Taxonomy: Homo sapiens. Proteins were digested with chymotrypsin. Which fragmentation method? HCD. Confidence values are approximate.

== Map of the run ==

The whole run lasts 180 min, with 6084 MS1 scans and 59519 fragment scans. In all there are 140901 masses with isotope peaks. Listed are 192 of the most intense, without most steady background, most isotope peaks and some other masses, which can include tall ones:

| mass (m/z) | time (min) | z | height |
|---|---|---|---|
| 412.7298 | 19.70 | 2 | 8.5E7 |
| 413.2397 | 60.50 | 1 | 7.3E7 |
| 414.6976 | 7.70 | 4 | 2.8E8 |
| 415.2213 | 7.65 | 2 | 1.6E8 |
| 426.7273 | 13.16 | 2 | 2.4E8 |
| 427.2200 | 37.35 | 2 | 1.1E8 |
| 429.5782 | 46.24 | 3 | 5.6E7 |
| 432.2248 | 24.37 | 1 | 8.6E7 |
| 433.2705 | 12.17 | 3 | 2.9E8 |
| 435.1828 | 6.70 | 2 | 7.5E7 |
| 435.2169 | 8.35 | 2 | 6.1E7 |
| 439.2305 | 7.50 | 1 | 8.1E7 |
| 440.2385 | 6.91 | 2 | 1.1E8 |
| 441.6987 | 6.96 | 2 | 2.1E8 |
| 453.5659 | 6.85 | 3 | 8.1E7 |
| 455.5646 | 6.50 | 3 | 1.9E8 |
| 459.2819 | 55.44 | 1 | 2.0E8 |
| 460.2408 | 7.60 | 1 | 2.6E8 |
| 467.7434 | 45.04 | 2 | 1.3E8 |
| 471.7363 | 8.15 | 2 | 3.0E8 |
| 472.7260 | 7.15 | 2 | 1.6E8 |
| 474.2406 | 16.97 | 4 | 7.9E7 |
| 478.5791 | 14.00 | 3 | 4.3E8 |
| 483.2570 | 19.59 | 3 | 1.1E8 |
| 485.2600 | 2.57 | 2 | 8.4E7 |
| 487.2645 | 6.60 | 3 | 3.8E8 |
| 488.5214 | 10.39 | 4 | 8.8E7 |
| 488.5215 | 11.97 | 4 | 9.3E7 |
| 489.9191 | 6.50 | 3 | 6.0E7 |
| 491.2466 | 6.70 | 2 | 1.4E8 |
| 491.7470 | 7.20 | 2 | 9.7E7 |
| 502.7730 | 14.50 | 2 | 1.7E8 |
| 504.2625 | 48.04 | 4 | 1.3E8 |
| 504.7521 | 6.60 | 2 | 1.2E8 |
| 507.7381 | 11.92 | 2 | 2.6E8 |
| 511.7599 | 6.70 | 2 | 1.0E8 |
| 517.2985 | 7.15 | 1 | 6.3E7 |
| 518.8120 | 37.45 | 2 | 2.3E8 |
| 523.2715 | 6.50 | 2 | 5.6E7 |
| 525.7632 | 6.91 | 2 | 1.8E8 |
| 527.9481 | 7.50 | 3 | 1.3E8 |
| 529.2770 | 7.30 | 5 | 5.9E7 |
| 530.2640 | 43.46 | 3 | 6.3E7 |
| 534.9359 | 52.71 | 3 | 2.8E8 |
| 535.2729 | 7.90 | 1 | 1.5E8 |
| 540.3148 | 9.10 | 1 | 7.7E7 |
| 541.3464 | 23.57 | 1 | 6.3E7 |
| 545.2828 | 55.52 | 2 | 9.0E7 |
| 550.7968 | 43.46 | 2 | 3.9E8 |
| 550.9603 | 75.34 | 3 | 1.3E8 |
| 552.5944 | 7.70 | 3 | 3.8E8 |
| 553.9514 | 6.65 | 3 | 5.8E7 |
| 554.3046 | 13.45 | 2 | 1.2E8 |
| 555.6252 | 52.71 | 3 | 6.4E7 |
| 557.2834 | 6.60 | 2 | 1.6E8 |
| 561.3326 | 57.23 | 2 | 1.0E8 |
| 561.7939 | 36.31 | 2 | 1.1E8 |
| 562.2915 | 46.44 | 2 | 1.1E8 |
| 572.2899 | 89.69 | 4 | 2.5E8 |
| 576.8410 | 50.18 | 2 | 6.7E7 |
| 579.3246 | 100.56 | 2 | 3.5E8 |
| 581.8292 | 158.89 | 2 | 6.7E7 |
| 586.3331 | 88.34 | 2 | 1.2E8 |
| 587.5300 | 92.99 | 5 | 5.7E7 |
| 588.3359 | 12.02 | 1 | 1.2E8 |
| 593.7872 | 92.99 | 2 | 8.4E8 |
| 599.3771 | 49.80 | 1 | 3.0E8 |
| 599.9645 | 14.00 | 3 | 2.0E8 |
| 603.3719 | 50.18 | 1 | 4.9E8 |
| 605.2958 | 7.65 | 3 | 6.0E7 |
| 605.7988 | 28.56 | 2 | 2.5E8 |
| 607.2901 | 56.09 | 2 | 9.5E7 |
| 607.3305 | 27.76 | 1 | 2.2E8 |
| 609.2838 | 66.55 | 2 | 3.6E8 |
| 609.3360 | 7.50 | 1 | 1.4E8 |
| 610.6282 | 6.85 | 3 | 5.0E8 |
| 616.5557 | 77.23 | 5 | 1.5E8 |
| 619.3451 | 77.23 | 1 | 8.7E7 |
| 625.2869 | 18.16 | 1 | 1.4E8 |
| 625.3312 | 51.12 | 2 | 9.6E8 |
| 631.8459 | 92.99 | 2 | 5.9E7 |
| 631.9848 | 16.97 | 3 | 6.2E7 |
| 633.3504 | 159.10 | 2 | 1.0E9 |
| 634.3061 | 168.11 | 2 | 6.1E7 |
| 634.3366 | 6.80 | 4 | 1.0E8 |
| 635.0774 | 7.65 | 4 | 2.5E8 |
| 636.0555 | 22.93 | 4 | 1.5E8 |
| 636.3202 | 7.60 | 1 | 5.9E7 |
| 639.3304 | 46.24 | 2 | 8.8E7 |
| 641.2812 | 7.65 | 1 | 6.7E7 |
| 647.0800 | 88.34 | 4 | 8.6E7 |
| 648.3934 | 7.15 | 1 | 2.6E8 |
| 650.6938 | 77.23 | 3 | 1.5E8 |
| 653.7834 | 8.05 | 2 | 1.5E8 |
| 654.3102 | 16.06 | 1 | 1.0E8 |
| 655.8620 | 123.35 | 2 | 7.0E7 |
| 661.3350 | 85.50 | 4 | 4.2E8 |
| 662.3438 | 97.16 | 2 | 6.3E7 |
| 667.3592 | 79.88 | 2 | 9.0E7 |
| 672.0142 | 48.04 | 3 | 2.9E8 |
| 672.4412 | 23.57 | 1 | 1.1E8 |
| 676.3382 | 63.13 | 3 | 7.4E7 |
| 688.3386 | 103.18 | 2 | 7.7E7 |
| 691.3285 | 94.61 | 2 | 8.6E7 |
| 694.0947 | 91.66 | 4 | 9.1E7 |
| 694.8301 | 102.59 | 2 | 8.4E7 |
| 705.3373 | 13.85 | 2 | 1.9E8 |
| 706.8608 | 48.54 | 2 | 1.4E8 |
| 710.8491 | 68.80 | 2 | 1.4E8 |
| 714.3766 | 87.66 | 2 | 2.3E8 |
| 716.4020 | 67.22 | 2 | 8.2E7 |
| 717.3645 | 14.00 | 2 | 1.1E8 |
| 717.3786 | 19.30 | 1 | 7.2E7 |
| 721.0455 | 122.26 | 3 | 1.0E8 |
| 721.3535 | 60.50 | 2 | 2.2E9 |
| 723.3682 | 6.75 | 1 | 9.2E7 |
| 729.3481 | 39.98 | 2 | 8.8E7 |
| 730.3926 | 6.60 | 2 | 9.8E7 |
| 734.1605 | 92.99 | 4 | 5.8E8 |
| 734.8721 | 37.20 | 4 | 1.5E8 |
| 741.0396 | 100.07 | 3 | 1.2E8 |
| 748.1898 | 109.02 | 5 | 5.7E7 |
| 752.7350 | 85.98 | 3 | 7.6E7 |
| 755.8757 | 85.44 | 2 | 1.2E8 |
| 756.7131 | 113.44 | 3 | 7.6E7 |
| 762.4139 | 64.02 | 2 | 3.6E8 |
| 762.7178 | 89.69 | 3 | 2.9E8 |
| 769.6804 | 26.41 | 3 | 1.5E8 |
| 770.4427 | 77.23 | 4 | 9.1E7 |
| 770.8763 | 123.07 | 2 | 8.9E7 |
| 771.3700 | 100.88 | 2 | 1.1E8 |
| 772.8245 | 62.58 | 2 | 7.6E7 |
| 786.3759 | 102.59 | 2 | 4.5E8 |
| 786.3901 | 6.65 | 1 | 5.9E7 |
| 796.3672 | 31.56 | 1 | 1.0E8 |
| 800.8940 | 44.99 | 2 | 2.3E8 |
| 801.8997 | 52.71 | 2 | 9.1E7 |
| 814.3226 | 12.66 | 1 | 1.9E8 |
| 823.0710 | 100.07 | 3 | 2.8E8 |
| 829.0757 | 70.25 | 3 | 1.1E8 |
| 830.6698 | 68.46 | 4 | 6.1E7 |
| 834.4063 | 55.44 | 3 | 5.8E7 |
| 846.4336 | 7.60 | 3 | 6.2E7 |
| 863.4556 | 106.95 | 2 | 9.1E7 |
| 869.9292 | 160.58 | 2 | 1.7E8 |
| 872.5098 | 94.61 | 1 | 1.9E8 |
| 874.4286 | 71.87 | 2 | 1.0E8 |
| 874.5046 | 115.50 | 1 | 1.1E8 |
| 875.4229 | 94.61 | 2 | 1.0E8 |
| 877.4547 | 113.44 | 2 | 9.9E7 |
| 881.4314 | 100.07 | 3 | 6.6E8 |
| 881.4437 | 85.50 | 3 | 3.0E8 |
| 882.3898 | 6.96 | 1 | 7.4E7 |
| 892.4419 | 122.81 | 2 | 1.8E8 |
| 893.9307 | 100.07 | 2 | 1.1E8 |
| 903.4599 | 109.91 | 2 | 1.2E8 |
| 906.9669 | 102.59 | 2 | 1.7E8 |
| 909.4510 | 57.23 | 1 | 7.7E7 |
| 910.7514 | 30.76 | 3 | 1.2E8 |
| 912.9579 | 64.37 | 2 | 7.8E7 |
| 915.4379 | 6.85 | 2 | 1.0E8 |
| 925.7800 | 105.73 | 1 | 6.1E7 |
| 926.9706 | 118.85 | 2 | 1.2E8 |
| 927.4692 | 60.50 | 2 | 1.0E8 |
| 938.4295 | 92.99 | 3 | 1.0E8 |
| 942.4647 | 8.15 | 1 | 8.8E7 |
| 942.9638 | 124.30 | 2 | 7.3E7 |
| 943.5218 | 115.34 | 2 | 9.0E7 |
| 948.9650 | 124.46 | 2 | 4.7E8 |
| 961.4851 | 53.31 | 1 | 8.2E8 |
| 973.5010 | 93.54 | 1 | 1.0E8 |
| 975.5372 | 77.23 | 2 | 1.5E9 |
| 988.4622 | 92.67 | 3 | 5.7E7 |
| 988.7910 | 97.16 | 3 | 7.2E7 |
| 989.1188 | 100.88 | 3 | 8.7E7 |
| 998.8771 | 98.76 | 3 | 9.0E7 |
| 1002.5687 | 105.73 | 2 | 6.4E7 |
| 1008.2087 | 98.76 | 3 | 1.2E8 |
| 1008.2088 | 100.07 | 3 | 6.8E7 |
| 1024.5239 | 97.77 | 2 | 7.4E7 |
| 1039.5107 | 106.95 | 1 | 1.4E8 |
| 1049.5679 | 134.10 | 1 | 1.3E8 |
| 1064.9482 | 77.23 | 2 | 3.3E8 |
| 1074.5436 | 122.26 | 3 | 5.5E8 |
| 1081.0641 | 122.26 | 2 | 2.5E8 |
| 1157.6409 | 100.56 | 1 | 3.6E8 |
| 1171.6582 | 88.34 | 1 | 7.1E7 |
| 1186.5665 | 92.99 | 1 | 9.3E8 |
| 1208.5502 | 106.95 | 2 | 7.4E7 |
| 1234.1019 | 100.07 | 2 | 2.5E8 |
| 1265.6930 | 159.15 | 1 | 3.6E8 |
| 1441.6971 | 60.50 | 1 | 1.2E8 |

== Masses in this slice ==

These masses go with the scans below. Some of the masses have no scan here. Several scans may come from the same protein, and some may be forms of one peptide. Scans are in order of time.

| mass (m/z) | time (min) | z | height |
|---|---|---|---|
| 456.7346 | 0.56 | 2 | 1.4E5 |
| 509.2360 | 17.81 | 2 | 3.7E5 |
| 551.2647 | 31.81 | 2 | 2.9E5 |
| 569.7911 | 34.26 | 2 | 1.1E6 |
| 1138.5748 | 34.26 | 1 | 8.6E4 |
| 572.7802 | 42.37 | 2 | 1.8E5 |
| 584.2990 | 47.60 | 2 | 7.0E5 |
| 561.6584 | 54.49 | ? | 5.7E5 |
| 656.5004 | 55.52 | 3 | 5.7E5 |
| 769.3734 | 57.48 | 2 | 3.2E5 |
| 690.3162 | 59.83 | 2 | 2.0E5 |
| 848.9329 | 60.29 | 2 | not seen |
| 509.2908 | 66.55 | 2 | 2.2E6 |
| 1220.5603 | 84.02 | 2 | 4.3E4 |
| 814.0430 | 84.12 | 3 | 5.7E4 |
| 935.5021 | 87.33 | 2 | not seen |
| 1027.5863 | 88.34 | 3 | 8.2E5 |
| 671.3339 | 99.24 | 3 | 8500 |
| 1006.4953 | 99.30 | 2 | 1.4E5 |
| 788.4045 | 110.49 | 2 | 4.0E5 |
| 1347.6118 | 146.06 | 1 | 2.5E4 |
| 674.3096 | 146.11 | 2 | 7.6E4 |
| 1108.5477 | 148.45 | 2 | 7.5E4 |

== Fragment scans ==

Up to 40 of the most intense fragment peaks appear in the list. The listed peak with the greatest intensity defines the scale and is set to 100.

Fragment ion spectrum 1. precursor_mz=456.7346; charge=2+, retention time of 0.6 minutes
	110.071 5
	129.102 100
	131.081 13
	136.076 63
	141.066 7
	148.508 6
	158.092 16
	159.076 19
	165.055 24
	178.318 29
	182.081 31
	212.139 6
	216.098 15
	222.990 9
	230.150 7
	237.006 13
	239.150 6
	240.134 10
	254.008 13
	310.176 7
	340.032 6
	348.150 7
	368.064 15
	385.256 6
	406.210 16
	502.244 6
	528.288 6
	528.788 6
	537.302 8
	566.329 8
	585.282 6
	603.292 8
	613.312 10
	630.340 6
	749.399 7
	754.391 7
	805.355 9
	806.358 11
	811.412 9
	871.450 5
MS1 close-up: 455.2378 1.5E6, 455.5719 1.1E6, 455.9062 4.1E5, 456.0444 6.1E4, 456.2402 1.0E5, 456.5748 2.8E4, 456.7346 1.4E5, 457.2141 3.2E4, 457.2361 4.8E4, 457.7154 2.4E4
ID: TGGMKQKY
Estimated confidence: 99%
Other possibilities: none found
Source protein: Ceruloplasmin (CP, P00450)
Peak identities:
* 131.08 = a2
* 136.08 = Y immonium
* 141.07 = b2-18
* 159.08 = b2
* 182.08 = y1
* 216.10 = b3
* 310.18 = y2
* 385.26 = internal KQK
* 406.21 = y7^2
* 566.33 = y4
* 585.28 = b6-18
* 603.29 = b6
* 754.39 = y6
* 811.41 = y7

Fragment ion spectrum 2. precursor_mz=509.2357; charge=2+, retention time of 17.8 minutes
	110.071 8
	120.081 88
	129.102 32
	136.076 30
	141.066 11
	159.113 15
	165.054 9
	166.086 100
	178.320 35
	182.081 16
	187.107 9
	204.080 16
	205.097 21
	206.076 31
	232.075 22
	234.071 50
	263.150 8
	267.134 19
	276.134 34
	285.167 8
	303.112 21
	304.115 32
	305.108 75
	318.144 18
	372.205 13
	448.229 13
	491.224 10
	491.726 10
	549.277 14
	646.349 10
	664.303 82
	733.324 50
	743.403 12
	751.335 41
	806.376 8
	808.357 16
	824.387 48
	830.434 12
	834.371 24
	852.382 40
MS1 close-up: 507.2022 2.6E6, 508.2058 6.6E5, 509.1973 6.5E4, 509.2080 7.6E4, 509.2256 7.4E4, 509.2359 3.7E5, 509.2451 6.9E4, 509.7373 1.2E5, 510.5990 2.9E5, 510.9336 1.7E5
ID: RQYTDSTF
Estimated confidence: 95%
Other possibilities: none found
Source protein: Ceruloplasmin (CP, P00450)
Peak identities:
* 120.08 = F immonium
* 136.08 = Y immonium
* 166.09 = y1
* 267.13 = y2
* 285.17 = b2
* 304.12 = internal TDS
* 448.23 = b3
* 549.28 = b4
* 664.30 = b5
* 733.32 = b6-18
* 751.34 = b6
* 824.39 = a7
* 834.37 = b7-18
* 852.38 = b7

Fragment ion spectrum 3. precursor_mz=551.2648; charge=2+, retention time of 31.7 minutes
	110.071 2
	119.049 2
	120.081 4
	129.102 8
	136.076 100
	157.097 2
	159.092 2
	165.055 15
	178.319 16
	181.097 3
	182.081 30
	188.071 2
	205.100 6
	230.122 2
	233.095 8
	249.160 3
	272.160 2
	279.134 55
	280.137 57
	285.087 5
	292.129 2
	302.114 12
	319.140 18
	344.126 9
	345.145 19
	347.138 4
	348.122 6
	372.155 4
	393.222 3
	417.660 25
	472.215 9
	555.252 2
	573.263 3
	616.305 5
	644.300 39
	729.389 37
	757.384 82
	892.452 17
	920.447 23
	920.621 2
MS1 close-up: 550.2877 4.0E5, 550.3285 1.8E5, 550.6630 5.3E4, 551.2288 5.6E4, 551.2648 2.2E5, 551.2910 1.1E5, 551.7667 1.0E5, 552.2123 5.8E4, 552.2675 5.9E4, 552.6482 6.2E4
ID: RAEDTALYY
Estimated confidence: 80%
Other possibilities: RAEDTAIYY, probability 20%
The I/L forms fit the peaks equally well.
Source protein: Immunoglobulin heavy variable 3-9 (IGHV3-9, P01782) (or a close relative)
Peak identities for the leading candidate:
* 136.08 = Y immonium
* 182.08 = y1
* 345.15 = y2
* 472.22 = b4
* 555.25 = b5-18
* 573.26 = b5
* 616.31 = a6
* 644.30 = b6
* 729.39 = a7
* 757.38 = b7
* 892.45 = a8
* 920.45 = b8

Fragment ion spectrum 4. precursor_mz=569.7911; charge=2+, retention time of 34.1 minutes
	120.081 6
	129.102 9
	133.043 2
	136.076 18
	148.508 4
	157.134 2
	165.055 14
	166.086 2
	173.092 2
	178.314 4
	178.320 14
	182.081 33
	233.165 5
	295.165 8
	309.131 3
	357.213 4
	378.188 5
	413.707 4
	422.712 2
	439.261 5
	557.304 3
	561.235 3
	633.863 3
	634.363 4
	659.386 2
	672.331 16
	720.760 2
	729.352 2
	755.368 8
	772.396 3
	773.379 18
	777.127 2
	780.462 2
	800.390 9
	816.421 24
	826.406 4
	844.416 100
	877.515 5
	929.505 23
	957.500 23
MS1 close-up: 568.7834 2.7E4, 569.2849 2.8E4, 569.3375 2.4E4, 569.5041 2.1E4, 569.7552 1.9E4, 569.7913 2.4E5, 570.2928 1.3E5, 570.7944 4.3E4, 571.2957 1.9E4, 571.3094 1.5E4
ID: SLRAEDTALY
Estimated confidence: 99%
Other possibilities: none found
Source protein: Immunoglobulin heavy variable 3-9 (IGHV3-9, P01782) (or a close relative)
Peak identities:
* 136.08 = Y immonium
* 173.09 = internal TA
* 182.08 = y1
* 295.17 = y2
* 378.19 = b7-18^2
* 413.71 = b8-18^2
* 422.71 = b8^2
* 557.30 = b5
* 672.33 = b6
* 755.37 = b7-18
* 773.38 = b7
* 816.42 = a8
* 826.41 = b8-18
* 844.42 = b8
* 929.51 = a9
* 957.50 = b9

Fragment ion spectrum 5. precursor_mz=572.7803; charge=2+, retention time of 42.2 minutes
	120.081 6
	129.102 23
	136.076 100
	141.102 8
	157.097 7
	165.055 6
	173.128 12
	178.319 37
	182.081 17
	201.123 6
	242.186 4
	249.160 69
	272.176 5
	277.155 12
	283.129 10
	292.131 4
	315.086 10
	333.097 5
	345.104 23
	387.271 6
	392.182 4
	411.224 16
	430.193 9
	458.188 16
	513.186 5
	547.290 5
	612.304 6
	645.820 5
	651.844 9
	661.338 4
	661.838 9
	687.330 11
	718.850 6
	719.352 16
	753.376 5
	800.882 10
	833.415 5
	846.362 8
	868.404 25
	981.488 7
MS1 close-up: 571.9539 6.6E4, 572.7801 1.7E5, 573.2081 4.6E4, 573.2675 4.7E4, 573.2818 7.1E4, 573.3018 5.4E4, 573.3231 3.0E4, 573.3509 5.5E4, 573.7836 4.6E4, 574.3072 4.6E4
ID: YLDDNIKTY
Estimated confidence: 99%
Other possibilities: none found
Source protein: Ceruloplasmin (CP, P00450)
Peak identities:
* 136.08 = Y immonium
* 182.08 = y1
* 242.19 = internal IK
* 249.16 = a2
* 277.16 = b2
* 283.13 = y2
* 345.10 = internal DDN
* 392.18 = b3
* 411.22 = y3
* 458.19 = internal LDDN
* 753.38 = y6
* 868.40 = y7
* 981.49 = y8

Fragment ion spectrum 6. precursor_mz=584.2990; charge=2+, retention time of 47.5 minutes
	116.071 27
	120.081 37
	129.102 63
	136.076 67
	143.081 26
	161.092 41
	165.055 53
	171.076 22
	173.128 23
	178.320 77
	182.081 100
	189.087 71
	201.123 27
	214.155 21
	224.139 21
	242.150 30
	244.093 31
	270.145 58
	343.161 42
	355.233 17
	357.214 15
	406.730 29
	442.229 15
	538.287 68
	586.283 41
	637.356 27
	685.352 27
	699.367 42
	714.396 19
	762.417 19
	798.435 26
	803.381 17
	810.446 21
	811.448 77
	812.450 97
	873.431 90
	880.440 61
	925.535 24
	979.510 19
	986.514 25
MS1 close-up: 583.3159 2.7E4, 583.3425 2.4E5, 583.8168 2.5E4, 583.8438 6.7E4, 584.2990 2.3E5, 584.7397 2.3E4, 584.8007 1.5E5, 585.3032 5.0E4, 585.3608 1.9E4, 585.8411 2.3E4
ID: STVDQVKDLY
Estimated confidence: 99%
Other possibilities: none found
Source protein: Ceruloplasmin (CP, P00450)
Peak identities:
* 136.08 = Y immonium
* 161.09 = a2
* 171.08 = b2-18
* 173.13 = internal TV-28
* 182.08 = y1
* 189.09 = b2
* 201.12 = internal TV
* 244.09 = internal DQ
* 270.15 = b3-18
* 343.16 = internal VDQ
* 357.21 = internal KDL
* 442.23 = internal VDQV
* 538.29 = y4
* 637.36 = y5
* 873.43 = b8
* 880.44 = y7
* 979.51 = y8
* 986.51 = b9

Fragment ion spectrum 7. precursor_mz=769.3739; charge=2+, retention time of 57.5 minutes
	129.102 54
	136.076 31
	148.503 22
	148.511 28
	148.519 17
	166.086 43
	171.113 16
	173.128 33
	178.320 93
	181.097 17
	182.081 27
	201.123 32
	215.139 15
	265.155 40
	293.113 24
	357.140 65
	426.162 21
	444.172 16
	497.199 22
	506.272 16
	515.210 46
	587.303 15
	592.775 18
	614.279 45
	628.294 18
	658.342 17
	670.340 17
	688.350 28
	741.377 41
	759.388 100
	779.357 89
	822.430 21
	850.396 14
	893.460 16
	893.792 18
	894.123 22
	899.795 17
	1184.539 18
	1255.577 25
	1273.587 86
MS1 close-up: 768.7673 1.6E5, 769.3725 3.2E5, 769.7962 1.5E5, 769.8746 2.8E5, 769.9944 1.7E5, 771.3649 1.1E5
ID: TKEN[Deamidated]LTAPGSDSAVF
Estimated confidence: 80%
Other possibilities: none found
Source protein: Ceruloplasmin (CP, P00450), if the peptide is right
Peak identities:
* 166.09 = y1
* 171.11 = internal AV
* 215.14 = internal LT
* 265.16 = y2
* 357.14 = internal PGSD
* 444.17 = internal PGSDS
* 515.21 = internal PGSDSA
* 587.30 = b5
* 592.78 = b12-18^2
* 628.29 = b13-18^2
* 670.34 = b6-18
* 688.35 = b6
* 741.38 = b7-18
* 759.39 = b7
* 779.36 = y8
* 850.40 = y9
* 1184.54 = b12-18
* 1255.58 = b13-18
* 1273.59 = b13

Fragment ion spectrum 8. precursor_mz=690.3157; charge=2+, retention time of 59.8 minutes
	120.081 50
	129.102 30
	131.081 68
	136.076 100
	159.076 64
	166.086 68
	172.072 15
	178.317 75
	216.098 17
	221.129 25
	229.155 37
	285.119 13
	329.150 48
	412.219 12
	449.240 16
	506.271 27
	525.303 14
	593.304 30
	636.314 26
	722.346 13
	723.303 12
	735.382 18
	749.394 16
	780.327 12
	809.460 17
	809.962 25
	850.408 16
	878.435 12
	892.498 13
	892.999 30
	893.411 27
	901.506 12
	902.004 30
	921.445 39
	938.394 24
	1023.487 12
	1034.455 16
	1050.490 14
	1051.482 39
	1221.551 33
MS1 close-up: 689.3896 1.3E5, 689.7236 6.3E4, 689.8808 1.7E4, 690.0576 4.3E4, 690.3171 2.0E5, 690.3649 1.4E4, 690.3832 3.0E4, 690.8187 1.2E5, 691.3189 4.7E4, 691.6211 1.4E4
ID: SAGNEADVHGIYF
Estimated confidence: 99%
Other possibilities: none found
Source protein: Ceruloplasmin (CP, P00450)
Peak identities:
* 120.08 = F immonium
* 131.08 = a2
* 136.08 = Y immonium
* 159.08 = b2
* 166.09 = y1
* 172.07 = internal GN
* 216.10 = b3
* 329.15 = y2
* 636.31 = y5
* 735.38 = y6
* 850.41 = y7
* 921.45 = y8
* 938.39 = b10
* 1023.49 = a11
* 1034.46 = b11-17
* 1050.49 = y9
* 1051.48 = b11
* 1221.55 = y11

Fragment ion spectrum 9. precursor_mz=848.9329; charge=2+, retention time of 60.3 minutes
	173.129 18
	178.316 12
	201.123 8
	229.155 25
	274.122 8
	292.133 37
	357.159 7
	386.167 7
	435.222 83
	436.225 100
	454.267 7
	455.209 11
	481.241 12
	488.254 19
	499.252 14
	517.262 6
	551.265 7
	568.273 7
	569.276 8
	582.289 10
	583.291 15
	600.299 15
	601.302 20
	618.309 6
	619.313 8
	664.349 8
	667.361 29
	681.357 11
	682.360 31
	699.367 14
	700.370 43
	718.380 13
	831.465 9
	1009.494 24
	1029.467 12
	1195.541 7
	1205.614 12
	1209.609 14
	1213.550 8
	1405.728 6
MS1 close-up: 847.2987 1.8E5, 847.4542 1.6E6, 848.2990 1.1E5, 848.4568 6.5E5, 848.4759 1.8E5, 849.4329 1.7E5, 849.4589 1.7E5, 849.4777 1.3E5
ID: TVPKEVGPTNADPVC[Carbamidomethyl]L
Estimated confidence: 60%
Other possibilities: none found
Source protein: Ceruloplasmin (CP, P00450), if the peptide is right
Peak identities:
* 173.13 = a2
* 201.12 = b2
* 274.12 = y2-18
* 292.13 = y2
* 488.25 = y4
* 1209.61 = b12
* 1405.73 = b14

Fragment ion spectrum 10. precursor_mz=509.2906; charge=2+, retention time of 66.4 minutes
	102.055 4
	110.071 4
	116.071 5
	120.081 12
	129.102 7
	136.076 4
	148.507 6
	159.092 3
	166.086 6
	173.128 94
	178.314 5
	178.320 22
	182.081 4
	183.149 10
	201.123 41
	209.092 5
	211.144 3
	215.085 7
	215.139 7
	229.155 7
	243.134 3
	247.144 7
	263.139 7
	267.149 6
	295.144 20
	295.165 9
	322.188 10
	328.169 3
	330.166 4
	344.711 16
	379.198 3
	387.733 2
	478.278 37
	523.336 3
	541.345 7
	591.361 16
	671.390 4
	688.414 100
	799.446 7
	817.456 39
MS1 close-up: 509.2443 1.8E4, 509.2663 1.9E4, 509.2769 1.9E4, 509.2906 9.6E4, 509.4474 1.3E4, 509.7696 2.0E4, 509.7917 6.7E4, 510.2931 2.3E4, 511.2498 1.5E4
ID: SIEPIGVRF
Estimated confidence: 99%
Other possibilities: none found
Source protein: Ceruloplasmin (CP, P00450)
Peak identities:
* 102.06 = E immonium
* 120.08 = F immonium
* 166.09 = y1
* 173.13 = a2
* 183.15 = internal PI-28
* 201.12 = b2
* 211.14 = internal PI
* 215.14 = internal IE-28
* 243.13 = internal IE
* 322.19 = y2
* 330.17 = b3
* 344.71 = y6^2
* 478.28 = y4
* 523.34 = internal PIGVR
* 591.36 = y5
* 671.39 = y6-17
* 688.41 = y6
* 799.45 = y7-18
* 817.46 = y7

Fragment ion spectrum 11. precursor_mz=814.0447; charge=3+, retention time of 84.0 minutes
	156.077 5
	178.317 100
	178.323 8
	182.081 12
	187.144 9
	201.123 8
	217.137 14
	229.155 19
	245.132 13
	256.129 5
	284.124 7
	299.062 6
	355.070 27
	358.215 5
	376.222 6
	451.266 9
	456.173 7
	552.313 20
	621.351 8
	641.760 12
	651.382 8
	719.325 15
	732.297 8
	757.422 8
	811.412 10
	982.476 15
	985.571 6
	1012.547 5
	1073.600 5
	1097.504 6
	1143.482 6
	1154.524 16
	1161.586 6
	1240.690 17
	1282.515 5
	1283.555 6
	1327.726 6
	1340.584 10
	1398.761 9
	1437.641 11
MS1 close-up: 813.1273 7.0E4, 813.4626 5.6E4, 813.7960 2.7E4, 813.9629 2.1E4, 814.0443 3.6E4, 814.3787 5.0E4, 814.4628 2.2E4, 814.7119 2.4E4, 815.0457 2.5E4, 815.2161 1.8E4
ID: MLLATEEQSPGEGDGNC[Carbamidomethyl]VTRIY
Estimated confidence: 99%
Other possibilities: none found
Source protein: Ceruloplasmin (CP, P00450)
Peak identities:
* 182.08 = y1
* 217.14 = a2
* 245.13 = b2
* 284.12 = internal PGE
* 358.22 = b3
* 451.27 = y3
* 456.17 = internal PGEGD
* 552.31 = y4
* 651.38 = y5
* 719.33 = y13^2
* 811.41 = y6
* 982.48 = y8
* 1097.50 = y9
* 1154.52 = y10
* 1340.58 = y12
* 1437.64 = y13

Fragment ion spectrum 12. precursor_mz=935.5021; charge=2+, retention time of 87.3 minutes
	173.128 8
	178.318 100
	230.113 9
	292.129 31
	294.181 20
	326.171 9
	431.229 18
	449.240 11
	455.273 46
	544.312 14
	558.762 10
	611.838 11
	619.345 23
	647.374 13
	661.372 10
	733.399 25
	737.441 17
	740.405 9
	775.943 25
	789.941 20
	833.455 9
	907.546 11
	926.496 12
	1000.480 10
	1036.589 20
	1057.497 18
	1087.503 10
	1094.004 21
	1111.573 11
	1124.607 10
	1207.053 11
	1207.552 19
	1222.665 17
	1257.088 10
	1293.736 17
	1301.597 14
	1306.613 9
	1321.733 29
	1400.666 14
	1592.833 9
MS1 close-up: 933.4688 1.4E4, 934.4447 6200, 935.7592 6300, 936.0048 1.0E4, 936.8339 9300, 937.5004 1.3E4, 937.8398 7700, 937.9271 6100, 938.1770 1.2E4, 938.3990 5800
ID: VRQAPGKGLEWVSGISW
Estimated confidence: 99%
Other possibilities: none found
Source protein: Immunoglobulin heavy variable 3-9 (IGHV3-9, P01782)
Peak identities:
* 292.13 = y2
* 455.27 = b4
* 611.84 = b11^2
* 661.37 = b12^2
* 733.40 = b14^2
* 737.44 = b7
* 789.94 = b15^2
* 833.46 = b16^2
* 907.55 = b9
* 926.50 = precursor-18^2
* 1036.59 = b10
* 1222.67 = b11
* 1293.74 = a12
* 1321.73 = b12

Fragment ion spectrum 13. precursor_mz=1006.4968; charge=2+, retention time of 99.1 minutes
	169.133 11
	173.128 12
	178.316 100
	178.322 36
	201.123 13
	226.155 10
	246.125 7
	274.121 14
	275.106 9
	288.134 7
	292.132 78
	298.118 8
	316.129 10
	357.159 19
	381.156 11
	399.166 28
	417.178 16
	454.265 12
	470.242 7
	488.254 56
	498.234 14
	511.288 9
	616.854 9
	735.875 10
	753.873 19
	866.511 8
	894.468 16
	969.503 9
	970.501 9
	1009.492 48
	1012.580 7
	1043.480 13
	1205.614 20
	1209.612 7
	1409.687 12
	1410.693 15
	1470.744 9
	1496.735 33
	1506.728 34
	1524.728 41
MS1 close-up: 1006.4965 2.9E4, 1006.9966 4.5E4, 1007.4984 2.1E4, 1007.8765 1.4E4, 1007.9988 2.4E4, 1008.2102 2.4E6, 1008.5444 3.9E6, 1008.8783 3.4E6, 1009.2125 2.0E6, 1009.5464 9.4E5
ID: EWTVPKEVGPTNADPVC[Carbamidomethyl]L
Estimated confidence: 90%
Other possibilities: none found
Source protein: Ceruloplasmin (CP, P00450)
Peak identities:
* 173.13 = internal TV-28
* 201.12 = internal TV
* 226.16 = internal PK
* 274.12 = y2-18
* 288.13 = a2
* 292.13 = y2
* 298.12 = b2-18
* 316.13 = b2
* 357.16 = internal PVC[Carbamidomethyl]
* 399.17 = b3-18
* 417.18 = b3
* 454.27 = internal VPKE
* 470.24 = y4-18
* 488.25 = y4
* 498.23 = b4-18
* 511.29 = internal PKEVG
* 969.50 = b8
* 970.50 = b8 13C
* 1009.49 = b9-17
* 1043.48 = y10
* 1496.74 = y14
* 1506.73 = b14-18
* 1524.73 = b14

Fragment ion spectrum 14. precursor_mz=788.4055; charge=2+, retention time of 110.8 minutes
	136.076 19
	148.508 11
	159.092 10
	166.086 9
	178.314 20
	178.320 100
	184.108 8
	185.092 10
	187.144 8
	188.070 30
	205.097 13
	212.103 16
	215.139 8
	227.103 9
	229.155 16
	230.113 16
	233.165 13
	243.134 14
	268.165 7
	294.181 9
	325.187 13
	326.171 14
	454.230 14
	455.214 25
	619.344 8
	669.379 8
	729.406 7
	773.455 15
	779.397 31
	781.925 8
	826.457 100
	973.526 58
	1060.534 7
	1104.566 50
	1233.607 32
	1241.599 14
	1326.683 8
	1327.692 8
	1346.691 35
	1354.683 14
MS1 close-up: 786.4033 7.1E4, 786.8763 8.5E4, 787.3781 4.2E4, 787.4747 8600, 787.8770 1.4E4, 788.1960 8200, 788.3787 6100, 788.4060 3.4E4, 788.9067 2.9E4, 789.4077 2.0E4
ID: QTLEMFPRTPGIW
Estimated confidence: 99%
Other possibilities: none found
Source protein: Ceruloplasmin (CP, P00450)
Peak identities:
* 159.09 = W immonium
* 187.14 = internal TL-28
* 205.10 = y1
* 212.10 = b2-18
* 215.14 = internal TL
* 230.11 = b2
* 243.13 = internal LE
* 268.17 = internal PGI
* 325.19 = b3-18
* 326.17 = b3-17
* 454.23 = b4-18
* 455.21 = b4-17
* 729.41 = y6
* 779.40 = precursor-18^2
* 826.46 = y7
* 973.53 = y8
* 1233.61 = y10
* 1241.60 = b11-17
* 1346.69 = y11
* 1354.68 = b12-17

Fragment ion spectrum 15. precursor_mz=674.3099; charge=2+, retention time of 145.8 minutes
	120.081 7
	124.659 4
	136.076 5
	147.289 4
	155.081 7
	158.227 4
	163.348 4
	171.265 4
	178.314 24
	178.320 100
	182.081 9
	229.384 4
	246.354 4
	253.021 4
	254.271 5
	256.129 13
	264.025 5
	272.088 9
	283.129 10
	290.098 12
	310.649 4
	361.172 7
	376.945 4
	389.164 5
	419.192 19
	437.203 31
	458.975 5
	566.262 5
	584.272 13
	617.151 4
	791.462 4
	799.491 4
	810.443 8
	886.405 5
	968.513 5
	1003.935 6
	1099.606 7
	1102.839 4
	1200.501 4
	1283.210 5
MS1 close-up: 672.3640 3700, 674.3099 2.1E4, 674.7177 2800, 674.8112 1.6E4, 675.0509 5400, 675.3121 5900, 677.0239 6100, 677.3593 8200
ID: SSDVFDIFPGTY
Estimated confidence: 99%
Other possibilities: none found
Source protein: Ceruloplasmin (CP, P00450)
Peak identities:
* 120.08 = F immonium
* 136.08 = Y immonium
* 182.08 = y1
* 256.13 = internal PGT
* 272.09 = b3-18
* 283.13 = y2
* 290.10 = b3
* 361.17 = a4
* 389.16 = b4
* 419.19 = y4-18
* 437.20 = y4
* 566.26 = y5-18
* 584.27 = y5

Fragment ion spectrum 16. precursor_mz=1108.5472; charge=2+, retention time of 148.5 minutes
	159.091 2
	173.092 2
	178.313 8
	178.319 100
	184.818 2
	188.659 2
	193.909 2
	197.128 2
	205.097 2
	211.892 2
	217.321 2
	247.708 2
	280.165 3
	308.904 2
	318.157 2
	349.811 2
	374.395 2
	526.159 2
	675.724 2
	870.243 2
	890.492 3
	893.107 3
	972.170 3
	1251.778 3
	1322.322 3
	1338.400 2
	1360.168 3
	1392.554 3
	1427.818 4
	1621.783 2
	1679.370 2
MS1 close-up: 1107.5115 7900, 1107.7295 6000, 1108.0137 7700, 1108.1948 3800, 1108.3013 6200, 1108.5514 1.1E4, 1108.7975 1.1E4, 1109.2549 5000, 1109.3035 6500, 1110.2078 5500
ID: not identified

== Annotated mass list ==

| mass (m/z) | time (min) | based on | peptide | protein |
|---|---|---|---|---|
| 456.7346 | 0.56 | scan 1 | TGGMKQKY | CP |
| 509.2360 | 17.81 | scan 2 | RQYTDSTF | CP |
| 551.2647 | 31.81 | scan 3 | RAEDTALYY (I or L uncertain) | IGHV3-9 (or a close relative) |
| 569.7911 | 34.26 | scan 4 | SLRAEDTALY | IGHV3-9 (or a close relative) |
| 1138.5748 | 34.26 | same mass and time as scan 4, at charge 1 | SLRAEDTALY | IGHV3-9 (or a close relative) |
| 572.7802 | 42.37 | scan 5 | YLDDNIKTY | CP |
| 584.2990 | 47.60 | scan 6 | STVDQVKDLY | CP |
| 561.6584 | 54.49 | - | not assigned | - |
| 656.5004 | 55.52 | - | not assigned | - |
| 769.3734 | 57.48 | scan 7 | TKEN[Deamidated]LTAPGSDSAVF (uncertain) | CP, if the peptide is right |
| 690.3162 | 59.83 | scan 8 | SAGNEADVHGIYF | CP |
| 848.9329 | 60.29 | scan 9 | TVPKEVGPTNADPVC[Carbamidomethyl]L (uncertain) | CP, if the peptide is right |
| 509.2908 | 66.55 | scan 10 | SIEPIGVRF | CP |
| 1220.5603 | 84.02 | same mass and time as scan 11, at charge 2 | MLLATEEQSPGEGDGNC[Carbamidomethyl]VTRIY | CP |
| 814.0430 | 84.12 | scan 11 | MLLATEEQSPGEGDGNC[Carbamidomethyl]VTRIY | CP |
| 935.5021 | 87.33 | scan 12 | VRQAPGKGLEWVSGISW | IGHV3-9 |
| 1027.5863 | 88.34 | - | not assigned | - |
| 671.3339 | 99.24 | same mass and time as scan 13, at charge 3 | EWTVPKEVGPTNADPVC[Carbamidomethyl]L | CP |
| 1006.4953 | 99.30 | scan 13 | EWTVPKEVGPTNADPVC[Carbamidomethyl]L | CP |
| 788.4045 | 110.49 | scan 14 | QTLEMFPRTPGIW | CP |
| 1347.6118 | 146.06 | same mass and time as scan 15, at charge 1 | SSDVFDIFPGTY | CP |
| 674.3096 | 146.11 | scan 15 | SSDVFDIFPGTY | CP |
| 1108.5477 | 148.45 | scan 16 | not assigned | - |

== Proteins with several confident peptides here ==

- Scans 1, 2, 5, 6, 8, 10, 11, 13, 14 and 15: 10 peptides of Ceruloplasmin (CP, P00450). These scans cover residues 158-179, 474-482, 518-535, 648-660, 706-713, 785-792, 881-890, 930-938 and 1012-1036 of its 1065 residues. Scans 7 and 9 may belong here too.
- Scans 3, 4 and 12: 3 peptides of Immunoglobulin heavy variable 3-9 (IGHV3-9, P01782). These scans cover residues 56-72 and 104-114 of its 118 residues. 2 of the peptides could also come from a close relative.